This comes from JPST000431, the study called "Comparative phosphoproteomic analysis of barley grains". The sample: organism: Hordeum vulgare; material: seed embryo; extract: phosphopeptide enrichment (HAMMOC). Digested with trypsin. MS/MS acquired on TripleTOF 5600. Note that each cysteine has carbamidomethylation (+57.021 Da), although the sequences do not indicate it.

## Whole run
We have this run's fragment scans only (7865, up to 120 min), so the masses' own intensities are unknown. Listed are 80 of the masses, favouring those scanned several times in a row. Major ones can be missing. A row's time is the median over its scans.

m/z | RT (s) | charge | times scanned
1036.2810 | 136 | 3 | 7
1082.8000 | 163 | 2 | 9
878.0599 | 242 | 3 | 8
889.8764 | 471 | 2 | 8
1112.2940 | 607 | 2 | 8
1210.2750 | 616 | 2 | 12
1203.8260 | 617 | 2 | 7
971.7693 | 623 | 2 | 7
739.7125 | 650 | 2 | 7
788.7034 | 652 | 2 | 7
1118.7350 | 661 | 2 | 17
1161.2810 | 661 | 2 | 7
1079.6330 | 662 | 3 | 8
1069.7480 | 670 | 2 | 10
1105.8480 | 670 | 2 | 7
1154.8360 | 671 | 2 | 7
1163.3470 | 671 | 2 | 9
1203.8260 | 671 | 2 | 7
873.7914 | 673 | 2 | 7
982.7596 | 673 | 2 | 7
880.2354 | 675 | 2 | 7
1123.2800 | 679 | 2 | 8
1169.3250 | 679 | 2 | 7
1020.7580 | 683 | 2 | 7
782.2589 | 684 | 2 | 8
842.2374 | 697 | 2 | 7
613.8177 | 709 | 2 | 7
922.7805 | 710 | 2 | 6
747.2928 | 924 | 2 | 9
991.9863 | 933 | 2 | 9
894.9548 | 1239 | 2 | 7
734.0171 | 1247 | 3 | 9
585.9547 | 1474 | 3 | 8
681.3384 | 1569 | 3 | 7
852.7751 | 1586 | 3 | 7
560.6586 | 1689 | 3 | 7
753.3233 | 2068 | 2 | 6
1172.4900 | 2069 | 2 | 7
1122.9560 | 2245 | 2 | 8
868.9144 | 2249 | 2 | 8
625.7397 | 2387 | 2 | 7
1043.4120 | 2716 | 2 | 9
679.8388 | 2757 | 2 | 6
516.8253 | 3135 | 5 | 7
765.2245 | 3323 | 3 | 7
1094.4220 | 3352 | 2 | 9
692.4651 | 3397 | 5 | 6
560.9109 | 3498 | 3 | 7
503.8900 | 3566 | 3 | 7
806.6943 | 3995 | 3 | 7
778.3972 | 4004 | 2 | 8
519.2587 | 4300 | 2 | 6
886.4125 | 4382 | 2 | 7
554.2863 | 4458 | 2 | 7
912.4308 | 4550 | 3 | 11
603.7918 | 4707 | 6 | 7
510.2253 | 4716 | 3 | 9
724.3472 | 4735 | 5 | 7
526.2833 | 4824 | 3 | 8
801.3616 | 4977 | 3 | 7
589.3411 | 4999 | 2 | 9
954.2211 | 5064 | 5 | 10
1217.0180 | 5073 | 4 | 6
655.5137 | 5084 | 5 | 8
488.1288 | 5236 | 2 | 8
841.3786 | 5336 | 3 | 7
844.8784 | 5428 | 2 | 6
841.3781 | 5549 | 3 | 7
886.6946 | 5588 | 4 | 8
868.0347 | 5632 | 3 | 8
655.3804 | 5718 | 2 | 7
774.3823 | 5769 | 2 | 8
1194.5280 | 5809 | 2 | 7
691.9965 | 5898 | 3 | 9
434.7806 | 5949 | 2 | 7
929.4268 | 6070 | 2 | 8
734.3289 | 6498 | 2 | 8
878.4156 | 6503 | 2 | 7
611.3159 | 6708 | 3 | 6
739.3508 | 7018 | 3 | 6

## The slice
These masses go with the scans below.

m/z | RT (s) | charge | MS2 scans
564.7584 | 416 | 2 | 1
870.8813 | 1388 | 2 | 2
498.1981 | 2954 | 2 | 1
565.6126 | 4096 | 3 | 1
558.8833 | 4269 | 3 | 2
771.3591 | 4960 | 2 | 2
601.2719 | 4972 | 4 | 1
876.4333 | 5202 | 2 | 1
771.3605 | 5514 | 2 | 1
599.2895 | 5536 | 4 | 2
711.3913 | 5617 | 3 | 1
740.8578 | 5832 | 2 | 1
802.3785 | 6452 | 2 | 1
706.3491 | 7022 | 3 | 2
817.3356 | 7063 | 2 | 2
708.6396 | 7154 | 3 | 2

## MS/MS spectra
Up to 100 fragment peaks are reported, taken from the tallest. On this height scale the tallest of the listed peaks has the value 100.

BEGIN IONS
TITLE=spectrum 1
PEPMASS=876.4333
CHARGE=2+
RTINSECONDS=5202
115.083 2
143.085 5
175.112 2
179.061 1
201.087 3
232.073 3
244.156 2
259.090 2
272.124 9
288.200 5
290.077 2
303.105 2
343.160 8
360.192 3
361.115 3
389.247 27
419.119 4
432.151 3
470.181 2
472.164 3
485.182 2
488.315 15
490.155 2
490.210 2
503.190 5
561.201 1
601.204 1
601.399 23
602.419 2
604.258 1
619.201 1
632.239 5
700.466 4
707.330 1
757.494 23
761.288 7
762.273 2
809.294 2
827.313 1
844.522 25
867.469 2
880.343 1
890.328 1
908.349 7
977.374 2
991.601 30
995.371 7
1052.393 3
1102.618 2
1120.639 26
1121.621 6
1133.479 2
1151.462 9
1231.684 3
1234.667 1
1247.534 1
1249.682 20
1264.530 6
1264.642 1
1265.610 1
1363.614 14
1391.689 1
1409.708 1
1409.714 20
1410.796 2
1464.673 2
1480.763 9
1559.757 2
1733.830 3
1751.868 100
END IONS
Top candidate: AAEACEEFSGVLVTLR (almost certain)
Peak annotations:
y2 288.20
y3 389.25
y4 488.32
y5 601.40
y6 700.47
y7 757.49
y8 844.52
y9 991.60
y10 1120.64
y11 1249.68
y12 1409.71
y13 1480.76
b3 272.12
b4 343.16
b5 503.19
b6 632.24
b7 761.29
b8 908.35
b9 995.37
b10 1052.39
b11 1151.46
b12 1264.53
b13 1363.61
b14 1464.67
y10-H2O 1102.62
y11-H2O 1231.68
y12-H2O 1391.69
b5-H2O 485.18
b8-H2O 890.33
b9-H2O 977.37
b11-H2O 1133.48
b15-H2O 1559.76
a8 880.34
precursor 1751.87
internal-AE 201.09
internal-AC 232.07
internal-EE 259.09
internal-CE 290.08
internal-EAC 361.12
internal-CEE 419.12
internal-AEAC 432.15
internal-EACE 490.16

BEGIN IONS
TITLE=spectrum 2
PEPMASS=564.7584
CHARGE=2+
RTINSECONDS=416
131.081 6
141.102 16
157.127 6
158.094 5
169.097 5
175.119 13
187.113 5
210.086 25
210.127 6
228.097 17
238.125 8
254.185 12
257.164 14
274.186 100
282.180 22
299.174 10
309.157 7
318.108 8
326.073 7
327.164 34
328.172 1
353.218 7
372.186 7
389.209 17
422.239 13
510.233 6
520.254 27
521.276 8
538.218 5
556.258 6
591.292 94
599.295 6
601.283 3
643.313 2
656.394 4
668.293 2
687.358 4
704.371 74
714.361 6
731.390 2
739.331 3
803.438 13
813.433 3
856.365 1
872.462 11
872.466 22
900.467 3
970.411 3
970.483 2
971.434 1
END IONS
Top candidate: ASS[+79.9663]VIAMDVR (about even); alternatively AS[+79.9663]SVIAMDVR (less likely)
Peak annotations (best match):
y1 175.12
y2 274.19
y3 389.21
y4 520.25
y5 591.29
y6 704.37
y7 803.44
b3 326.07
b5 538.22
y1-NH3 158.09
y2-NH3 257.16
y3-NH3 372.19
y6-NH3 687.36
y8-H3PO4 872.47
b3-H3PO4 228.10
b4-H3PO4 327.16
a2 131.08
a5 510.23
internal-AMD 318.11

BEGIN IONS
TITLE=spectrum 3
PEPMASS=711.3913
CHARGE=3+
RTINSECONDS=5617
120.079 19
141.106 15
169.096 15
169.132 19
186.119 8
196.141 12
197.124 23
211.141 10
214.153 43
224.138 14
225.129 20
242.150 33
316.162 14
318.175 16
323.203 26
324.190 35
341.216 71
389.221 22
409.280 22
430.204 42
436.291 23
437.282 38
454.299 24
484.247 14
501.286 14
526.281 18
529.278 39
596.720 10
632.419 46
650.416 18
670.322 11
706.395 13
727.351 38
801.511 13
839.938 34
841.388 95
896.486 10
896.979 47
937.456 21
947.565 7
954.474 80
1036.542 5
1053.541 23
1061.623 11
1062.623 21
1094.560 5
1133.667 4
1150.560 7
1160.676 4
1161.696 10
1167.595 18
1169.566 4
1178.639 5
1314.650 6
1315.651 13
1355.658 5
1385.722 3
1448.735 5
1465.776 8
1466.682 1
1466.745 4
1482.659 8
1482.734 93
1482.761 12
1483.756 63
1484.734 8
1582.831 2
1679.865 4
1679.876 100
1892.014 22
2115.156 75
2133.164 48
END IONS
Top candidate: QLVLPVPAFNVINGGSHAGNK (almost certain)
Peak annotations:
y3 318.18
y4 389.22
y5 526.28
y7 670.32
y8 727.35
y9 841.39
y10 954.47
y11 1053.54
y12 1167.60
y13 1314.65
y15 1482.73
y17 2+ 839.94
y18 2+ 896.49
b2 242.15
b3 341.22
b4 454.30
b6 650.42
y10-NH3 937.46
y12-NH3 1150.56
b2-H2O 224.14
b3-H2O 323.20
b3-NH3 324.19
b4-H2O 436.29
b4-NH3 437.28
b6-H2O 632.42
b9-H2O 947.57
b10-H2O 1061.62
b11-H2O 1160.68
a2 214.15
internal-PA 169.10
internal-PAF 316.16
internal-VLPV 409.28
internal-PAFNV 529.28
F immonium 120.08

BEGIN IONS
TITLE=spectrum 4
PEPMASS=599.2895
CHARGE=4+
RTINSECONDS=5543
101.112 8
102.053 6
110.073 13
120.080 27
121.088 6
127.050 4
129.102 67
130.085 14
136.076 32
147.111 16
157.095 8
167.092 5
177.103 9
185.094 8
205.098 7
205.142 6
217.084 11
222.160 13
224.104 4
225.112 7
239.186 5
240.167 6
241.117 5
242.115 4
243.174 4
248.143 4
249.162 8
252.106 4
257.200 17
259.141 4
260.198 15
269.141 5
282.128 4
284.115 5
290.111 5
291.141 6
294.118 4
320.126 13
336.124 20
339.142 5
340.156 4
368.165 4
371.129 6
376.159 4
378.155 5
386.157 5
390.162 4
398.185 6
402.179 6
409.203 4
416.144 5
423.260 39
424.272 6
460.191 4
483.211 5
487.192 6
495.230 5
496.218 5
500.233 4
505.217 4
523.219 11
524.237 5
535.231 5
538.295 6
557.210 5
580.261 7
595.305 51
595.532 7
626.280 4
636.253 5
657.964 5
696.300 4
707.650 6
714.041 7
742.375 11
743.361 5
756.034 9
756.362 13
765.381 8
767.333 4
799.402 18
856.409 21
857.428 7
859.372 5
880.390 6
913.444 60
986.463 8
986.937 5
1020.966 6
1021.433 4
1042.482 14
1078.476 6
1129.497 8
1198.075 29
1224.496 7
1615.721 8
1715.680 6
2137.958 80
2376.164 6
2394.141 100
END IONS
Top candidate: KKPSGGSHGGKDESEGGGFGDYLK (almost certain)
Peak annotations:
y1 147.11
y2 260.20
y3 423.26
y4 538.30
y5 595.31
y6 742.38
y7 799.40
y8 856.41
y9 913.44
y10 1042.48
y11 1129.50
y16 1615.72
y21 2+ 1020.97
y22 2137.96
b2 257.20
b2 2+ 129.10
b21 3+ 657.96
y1-NH3 130.09
y2-NH3 243.17
b2-H2O 239.19
b2-NH3 240.17
precursor 2394.14
internal-GF-CO 177.10
internal-GF 205.10
internal-PSG-H2O 224.10
internal-PSG 242.12
internal-FGD 320.13
internal-GGSH 339.14
H immonium 110.07
F immonium 120.08
Y immonium 136.08

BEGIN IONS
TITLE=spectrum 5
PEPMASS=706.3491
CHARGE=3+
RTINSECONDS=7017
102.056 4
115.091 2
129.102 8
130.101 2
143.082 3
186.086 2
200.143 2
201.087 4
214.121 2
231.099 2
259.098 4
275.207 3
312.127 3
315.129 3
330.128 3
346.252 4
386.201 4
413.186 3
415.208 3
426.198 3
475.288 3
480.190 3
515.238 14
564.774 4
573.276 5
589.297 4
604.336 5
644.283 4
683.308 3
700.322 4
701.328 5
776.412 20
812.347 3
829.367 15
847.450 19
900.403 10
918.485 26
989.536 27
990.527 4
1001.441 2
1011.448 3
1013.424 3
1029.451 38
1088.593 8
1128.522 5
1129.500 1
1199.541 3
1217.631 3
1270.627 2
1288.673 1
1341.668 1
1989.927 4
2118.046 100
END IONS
Top candidate: KDAAEGQEAEVAAAATEEAKK (almost certain)
Peak annotations:
y2 275.21
y3 346.25
y4 475.29
y5 604.34
y7 776.41
y8 847.45
y9 918.49
y10 989.54
y11 1088.59
y12 1217.63
y13 1288.67
b4 386.20
b5 515.24
b7 700.32
b8 829.37
b9 900.40
b10 1029.45
b11 1128.52
b12 1199.54
y1-H2O 129.10
b7-NH3 683.31
b8-NH3 812.35
b10-H2O 1011.45
internal-AA 143.08
internal-GQ 186.09
internal-AE 201.09
internal-TE 231.10
internal-EGQ 315.13
internal-EAE 330.13
E immonium 102.06

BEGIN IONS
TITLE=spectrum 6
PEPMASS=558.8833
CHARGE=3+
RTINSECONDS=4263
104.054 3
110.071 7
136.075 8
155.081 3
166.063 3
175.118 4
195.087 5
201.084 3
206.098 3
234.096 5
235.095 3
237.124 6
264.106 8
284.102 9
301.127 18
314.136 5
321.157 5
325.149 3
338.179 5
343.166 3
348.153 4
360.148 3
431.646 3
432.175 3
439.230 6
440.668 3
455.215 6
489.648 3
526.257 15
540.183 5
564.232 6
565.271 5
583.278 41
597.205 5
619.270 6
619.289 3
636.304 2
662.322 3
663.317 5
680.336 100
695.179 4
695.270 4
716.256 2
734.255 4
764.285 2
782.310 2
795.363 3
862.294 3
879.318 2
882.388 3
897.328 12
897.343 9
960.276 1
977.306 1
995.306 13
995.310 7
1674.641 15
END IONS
Top candidate: YHGHS[+79.9663]MSDPGSTYR (almost certain)
Peak annotations:
y1 175.12
y2 338.18
y3 439.23
y4 526.26
y5 583.28
y6 680.34
y7 795.36
y8 882.39
b2 301.13
b8 995.31
y2-NH3 321.16
y5-H2O 565.27
y6-H2O 662.32
y6-NH3 663.32
b5-H3PO4 564.23
b6-H3PO4 695.27
b7-H3PO4 782.31
b7-H2O 2+ 431.65
b8-H3PO4 897.33
b8-H2O 977.31
internal-PG 155.08
internal-HG 195.09
M immonium 104.05
H immonium 110.07
Y immonium 136.08

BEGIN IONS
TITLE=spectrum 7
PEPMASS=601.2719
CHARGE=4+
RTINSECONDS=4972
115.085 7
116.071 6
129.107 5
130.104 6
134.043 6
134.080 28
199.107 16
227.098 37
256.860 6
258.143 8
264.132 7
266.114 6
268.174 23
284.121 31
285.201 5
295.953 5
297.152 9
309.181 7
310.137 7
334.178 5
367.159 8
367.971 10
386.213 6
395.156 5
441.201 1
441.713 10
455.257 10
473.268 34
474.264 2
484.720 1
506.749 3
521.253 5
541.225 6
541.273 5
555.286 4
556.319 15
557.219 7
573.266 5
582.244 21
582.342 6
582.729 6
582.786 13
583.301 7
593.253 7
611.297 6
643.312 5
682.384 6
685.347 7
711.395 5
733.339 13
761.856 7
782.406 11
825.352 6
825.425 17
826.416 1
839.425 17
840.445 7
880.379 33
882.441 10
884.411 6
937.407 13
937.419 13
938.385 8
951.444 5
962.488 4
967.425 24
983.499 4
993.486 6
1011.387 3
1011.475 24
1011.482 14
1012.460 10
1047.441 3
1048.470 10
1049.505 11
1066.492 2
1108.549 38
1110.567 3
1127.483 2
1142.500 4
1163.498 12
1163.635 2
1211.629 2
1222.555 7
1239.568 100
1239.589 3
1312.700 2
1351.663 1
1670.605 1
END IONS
Top candidate: KRPAQEDGEPMPEGPET[+79.9663]PTQK (almost certain)
Peak annotations:
y4 473.27
y7 880.38
y8 937.41
y10 1163.50
y10 2+ 582.24
b2 285.20
b7 825.43
b8 882.44
b9 1011.48
b10 1108.55
b11 1239.59
b13 2+ 733.34
b14 2+ 761.86
y2-NH3 258.14
y4-H2O 455.26
y5-H3PO4 556.32
y6-H3PO4 685.35
y7-H3PO4 782.41
y8-H3PO4 839.43
b2-NH3 268.17
b9-H2O 993.49
b11-NH3 1222.56
b11-H2O 2+ 611.30
internal-GEP-H2O 266.11
internal-GEP 284.12
internal-PAQED 541.23

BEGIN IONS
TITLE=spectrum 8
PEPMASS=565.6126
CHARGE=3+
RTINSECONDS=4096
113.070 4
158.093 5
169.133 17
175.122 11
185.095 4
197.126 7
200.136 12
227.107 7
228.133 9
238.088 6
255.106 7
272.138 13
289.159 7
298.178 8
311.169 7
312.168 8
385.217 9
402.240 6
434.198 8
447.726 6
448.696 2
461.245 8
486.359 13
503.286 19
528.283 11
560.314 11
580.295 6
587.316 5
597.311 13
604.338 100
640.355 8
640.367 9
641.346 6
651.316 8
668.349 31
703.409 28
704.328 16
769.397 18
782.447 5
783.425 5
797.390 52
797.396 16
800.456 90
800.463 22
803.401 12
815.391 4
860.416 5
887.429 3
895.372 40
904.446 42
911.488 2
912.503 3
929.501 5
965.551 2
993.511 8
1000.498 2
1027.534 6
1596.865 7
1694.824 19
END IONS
Top candidate: KRENS[+79.9663]AEPVTTLNR (almost certain)
Peak annotations:
y1 175.12
y2 289.16
y3 402.24
y4 503.29
y5 604.34
y6 703.41
y7 800.46
y8 929.50
b4 528.28
b7 895.37
y1-NH3 158.09
y2-NH3 272.14
y3-NH3 385.22
y5-NH3 587.32
y7-H2O 782.45
y7-NH3 783.43
y8-H2O 911.49
b5-H3PO4 597.31
b6-H3PO4 668.35
b7-H3PO4 797.39
b8-H3PO4 2+ 447.73
b9-H3PO4 993.51
precursor 1694.82
internal-PV-CO 169.13
internal-PV 197.13
Probable second peptide in the scan: NITVNEAQSR, 2+, precursor 566.29. Ions: b2 228.13, y4 461.25, y6 704.33, y7 803.40, y8 904.45

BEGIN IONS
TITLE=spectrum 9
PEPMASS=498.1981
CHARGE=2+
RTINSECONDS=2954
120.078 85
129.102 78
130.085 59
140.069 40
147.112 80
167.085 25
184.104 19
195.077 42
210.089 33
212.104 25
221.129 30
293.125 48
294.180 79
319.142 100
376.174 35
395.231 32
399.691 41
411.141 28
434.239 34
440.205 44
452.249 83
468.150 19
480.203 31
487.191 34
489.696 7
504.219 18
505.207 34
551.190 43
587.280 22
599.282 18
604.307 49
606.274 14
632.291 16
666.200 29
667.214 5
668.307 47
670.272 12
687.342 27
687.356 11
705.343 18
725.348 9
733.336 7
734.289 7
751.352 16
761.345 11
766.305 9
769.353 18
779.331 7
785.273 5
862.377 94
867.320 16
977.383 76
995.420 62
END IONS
Top candidate: QTS[+79.9663]M[+15.9949]GTFK (more likely than not); alternatively QT[+79.9663]SM[+15.9949]GTFK (less likely)
Peak annotations (best match):
y1 147.11
y2 294.18
y3 395.23
y4 452.25
y5 599.28
y7 867.32
y1-H2O 129.10
y1-NH3 130.09
y4-H2O 434.24
y6-H3PO4 668.31
y7-H3PO4 769.35
b2-H2O 212.10
F immonium 120.08

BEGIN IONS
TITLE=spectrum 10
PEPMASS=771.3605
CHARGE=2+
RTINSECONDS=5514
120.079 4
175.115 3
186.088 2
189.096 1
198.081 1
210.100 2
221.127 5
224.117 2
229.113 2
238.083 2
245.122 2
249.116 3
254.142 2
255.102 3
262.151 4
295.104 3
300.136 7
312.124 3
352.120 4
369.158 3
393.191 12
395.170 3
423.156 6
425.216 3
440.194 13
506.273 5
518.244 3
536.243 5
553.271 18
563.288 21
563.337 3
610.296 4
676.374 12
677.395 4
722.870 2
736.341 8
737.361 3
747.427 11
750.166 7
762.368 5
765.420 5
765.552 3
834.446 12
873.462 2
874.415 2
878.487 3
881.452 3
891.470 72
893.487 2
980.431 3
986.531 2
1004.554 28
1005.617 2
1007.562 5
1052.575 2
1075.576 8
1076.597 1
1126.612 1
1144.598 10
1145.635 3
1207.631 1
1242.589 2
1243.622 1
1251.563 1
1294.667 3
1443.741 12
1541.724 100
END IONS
Top candidate: GGGQS[+79.9663]ALGSALGLMSR (almost certain)
Peak annotations:
y2 262.15
y3 393.19
y4 506.27
y5 563.29
y6 676.37
y8 834.45
y9 891.47
y10 1004.55
y11 1075.58
y12 1242.59
y2-NH3 245.12
y9-H2O 873.46
y10-H2O 986.53
y12-H3PO4 1144.60
b6-H3PO4 440.19
b7-H3PO4 553.27
b8-H3PO4 610.30
b11-H3PO4 881.45
internal-GQ 186.09

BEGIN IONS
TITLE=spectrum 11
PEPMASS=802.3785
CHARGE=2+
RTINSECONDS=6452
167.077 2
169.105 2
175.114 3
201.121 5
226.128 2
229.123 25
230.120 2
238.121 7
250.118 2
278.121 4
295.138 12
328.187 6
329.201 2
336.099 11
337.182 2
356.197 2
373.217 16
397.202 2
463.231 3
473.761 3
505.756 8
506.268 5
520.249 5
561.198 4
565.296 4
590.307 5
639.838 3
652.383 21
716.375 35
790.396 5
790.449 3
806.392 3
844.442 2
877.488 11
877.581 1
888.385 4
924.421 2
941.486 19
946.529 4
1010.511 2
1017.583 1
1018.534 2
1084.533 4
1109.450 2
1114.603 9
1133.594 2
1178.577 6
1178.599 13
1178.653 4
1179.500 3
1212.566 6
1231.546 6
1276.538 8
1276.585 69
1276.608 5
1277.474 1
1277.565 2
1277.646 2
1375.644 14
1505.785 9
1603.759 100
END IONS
Top candidate: VEVPAS[+79.9663]PQPVM[+15.9949]PTR (almost certain)
Peak annotations:
y3 373.22
y4 520.25
y6 716.38
y7 844.44
y8 941.49
y10 1179.50
y11 1276.59
y12 1375.64
b3 328.19
b8 888.39
b11 1231.55
y3-NH3 356.20
y8-CH4SO 877.49
y9-H3PO4 1010.51
y9-H3PO4 2+ 505.76
y11-H3PO4 1178.60
y12-H3PO4 1277.65
b6-H3PO4 565.30
b8-H3PO4 790.40
a2 201.12
precursor 1603.76

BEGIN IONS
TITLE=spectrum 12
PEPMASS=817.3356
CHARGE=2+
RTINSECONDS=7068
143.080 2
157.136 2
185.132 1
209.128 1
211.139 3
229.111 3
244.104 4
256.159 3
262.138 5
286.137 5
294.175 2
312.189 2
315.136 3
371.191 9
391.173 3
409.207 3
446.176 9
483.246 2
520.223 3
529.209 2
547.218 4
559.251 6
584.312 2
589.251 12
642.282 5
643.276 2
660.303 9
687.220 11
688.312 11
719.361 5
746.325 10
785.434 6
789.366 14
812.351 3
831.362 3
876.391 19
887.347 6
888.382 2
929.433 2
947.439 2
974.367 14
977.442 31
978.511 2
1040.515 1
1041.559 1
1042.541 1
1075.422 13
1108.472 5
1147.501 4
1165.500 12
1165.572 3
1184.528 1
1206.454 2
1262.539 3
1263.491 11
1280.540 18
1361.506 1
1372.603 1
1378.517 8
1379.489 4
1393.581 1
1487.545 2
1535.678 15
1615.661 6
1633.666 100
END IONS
Top candidate: AAIDGMTSTVS[+79.9663]EEDK (almost certain)
Peak annotations:
y2 262.14
y4 520.22
y5 687.22
y7 887.35
y8 974.37
y9 1075.42
y10 1206.45
y11 1263.49
y12 1378.52
b2 143.08
b4 371.19
b6 559.25
b7 660.30
b10 947.44
b14 1487.55
y5-H3PO4 589.25
y6-H3PO4 688.31
y7-H3PO4 789.37
y8-H3PO4 876.39
y9-H3PO4 977.44
y9-H2O 2+ 529.21
y10-H3PO4 1108.47
y11-H3PO4 1165.50
y12-H3PO4 1280.54
y12-NH3 1361.51
b7-H2O 642.28
b10-H2O 929.43
precursor 1633.67
internal-IDG 286.14

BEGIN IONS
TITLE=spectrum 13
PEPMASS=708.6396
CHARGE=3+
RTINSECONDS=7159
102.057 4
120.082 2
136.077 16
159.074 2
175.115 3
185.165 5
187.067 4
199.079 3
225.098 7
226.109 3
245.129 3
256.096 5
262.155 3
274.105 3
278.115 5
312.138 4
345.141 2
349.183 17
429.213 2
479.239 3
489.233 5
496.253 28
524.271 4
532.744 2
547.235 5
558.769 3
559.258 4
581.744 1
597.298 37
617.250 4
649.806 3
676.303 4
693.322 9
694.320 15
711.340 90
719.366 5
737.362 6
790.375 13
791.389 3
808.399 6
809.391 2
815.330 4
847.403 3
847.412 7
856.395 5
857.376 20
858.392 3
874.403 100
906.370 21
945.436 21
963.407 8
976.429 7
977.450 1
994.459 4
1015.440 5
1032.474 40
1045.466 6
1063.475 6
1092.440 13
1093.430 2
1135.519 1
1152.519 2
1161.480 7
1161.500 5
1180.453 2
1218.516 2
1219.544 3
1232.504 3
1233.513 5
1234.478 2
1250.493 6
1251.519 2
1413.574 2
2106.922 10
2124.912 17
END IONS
Top candidate: VISHSS[+79.9663]SGAGESAYNTFSSR (less likely); alternatively VISHS[+79.9663]SSGAGESAYNTFSSR (less likely); alternatively VISHSSS[+79.9663]GAGESAYNTFSSR (less likely); alternatively VIS[+79.9663]HSSSGAGESAYNTFSSR (less likely)
Peak annotations (best match):
y2 262.16
y3 349.18
y4 496.25
y5 597.30
y6 711.34
y7 874.40
y8 945.44
y9 1032.47
y10 1161.50
y11 1218.52
b9 906.37
b10 963.41
b11 1092.44
b13 1250.49
b14 1413.57
y2-NH3 245.13
y6-H2O 693.32
y6-NH3 694.32
y7-H2O 856.40
y7-NH3 857.38
y9-NH3 1015.44
b8-H3PO4 737.36
b9-H3PO4 808.40
b11-H3PO4 994.46
b13-H3PO4 1152.52
b13-H2O 1232.50
a2 185.17
internal-SH 225.10
internal-GES 274.11
internal-YN 278.12
internal-AGES 345.14
F immonium 120.08
Y immonium 136.08

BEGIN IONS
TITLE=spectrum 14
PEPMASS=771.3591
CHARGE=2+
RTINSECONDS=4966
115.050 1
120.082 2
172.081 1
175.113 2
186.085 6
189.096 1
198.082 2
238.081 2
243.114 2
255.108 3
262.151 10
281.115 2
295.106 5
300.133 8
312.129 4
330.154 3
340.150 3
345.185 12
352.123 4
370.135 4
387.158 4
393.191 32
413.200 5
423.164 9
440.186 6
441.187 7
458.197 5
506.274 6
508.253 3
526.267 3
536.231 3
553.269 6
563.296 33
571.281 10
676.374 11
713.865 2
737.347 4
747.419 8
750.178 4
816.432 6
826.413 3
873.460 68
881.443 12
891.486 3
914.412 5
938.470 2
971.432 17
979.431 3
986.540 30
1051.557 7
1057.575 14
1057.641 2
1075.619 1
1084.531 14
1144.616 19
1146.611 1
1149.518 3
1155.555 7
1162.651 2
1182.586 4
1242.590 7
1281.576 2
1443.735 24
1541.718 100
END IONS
The same precursor as scan 10, but 9 min earlier. A modification may sit on another residue here, which would move the fragments between the two sites. Shared peaks include scan 10's y2, y3, y4, y5, y6 and y12.
Top candidate: GGGQSALGS[+79.9663]ALGLMSR (almost certain)
Peak annotations:
y2 262.15
y3 393.19
y4 506.27
y5 563.30
y6 676.37
y7 747.42
y8 914.41
y9 971.43
y10 1084.53
y11 1155.56
y12 1242.59
b2 115.05
b4 300.13
b5 387.16
b6 458.20
b7 571.28
b11 979.43
b13 1149.52
y8-H3PO4 816.43
y9-H3PO4 873.46
y10-H3PO4 986.54
y11-H3PO4 1057.58
y12-H3PO4 1144.62
b5-NH3 370.14
b6-H2O 440.19
b7-H2O 553.27
b11-H3PO4 881.44
b12-H3PO4 938.47
b13-H3PO4 1051.56
b14-H3PO4 1182.59
precursor 1541.72
internal-GQ 186.09
internal-S[+79.9663]AL 352.12

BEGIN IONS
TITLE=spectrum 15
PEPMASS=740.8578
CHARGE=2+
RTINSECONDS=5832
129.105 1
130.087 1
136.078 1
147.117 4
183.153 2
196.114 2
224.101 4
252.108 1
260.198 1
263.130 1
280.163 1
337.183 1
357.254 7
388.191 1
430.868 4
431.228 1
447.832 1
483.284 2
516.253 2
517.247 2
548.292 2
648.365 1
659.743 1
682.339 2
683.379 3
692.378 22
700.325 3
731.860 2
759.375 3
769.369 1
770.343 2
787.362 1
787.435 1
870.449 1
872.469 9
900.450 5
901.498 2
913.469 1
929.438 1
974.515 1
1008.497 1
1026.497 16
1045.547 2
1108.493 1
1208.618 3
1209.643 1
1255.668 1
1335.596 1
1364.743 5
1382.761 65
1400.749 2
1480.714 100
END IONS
Top candidate: RGSSAGPSSLGS[+79.9663]PLK (almost certain)
Peak annotations:
y2 260.20
y3 357.25
b4 388.19
b6 516.25
b8 700.33
b9 787.36
b10 900.45
y1-NH3 130.09
y5-H3PO4 483.28
b8-H2O 682.34
b9-H2O 769.37
b9-NH3 770.34
b12-H3PO4 1026.50
a9 759.38
precursor-H2O 2+ 731.86
precursor 1480.71

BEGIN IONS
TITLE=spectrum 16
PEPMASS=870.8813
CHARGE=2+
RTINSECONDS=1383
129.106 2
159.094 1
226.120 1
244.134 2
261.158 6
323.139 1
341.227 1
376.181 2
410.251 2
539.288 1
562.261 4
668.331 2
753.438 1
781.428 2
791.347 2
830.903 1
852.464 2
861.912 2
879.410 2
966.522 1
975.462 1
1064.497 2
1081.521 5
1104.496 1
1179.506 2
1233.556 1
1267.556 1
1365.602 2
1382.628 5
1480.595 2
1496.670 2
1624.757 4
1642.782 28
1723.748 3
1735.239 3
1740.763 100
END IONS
Top candidate: RLAS[+79.9663]EELANDWDNK (almost certain)
Peak annotations:
y2 261.16
y3 376.18
y4 562.26
y6 791.35
y8 975.46
y9 1104.50
y10 1233.56
b3 341.23
b7 879.41
b9 1064.50
b10 1179.51
b11 1365.60
b12 1480.60
y2-NH3 244.13
b4-H3PO4 410.25
b5-H3PO4 539.29
b6-H3PO4 668.33
b7-H3PO4 781.43
b8-H3PO4 852.46
b9-H3PO4 966.52
b10-H3PO4 1081.52
b12-H3PO4 1382.63
b13-H3PO4 1496.67
W immonium 159.09

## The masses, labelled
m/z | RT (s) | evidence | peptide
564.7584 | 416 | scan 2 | ASS[+79.9663]VIAMDVR (site uncertain)
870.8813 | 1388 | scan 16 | RLAS[+79.9663]EELANDWDNK
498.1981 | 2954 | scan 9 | QTS[+79.9663]M[+15.9949]GTFK (site uncertain)
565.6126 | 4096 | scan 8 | KRENS[+79.9663]AEPVTTLNR
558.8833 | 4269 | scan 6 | YHGHS[+79.9663]MSDPGSTYR
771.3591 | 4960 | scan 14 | GGGQSALGS[+79.9663]ALGLMSR
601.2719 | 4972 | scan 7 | KRPAQEDGEPMPEGPET[+79.9663]PTQK
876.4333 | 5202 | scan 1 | AAEACEEFSGVLVTLR
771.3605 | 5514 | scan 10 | GGGQS[+79.9663]ALGSALGLMSR
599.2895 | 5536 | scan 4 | KKPSGGSHGGKDESEGGGFGDYLK
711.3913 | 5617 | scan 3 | QLVLPVPAFNVINGGSHAGNK
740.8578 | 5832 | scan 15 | RGSSAGPSSLGS[+79.9663]PLK
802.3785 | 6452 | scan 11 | VEVPAS[+79.9663]PQPVM[+15.9949]PTR
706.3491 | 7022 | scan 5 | KDAAEGQEAEVAAAATEEAKK
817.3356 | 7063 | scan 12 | AAIDGMTSTVS[+79.9663]EEDK
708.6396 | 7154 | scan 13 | VISHSS[+79.9663]SGAGESAYNTFSSR (site uncertain)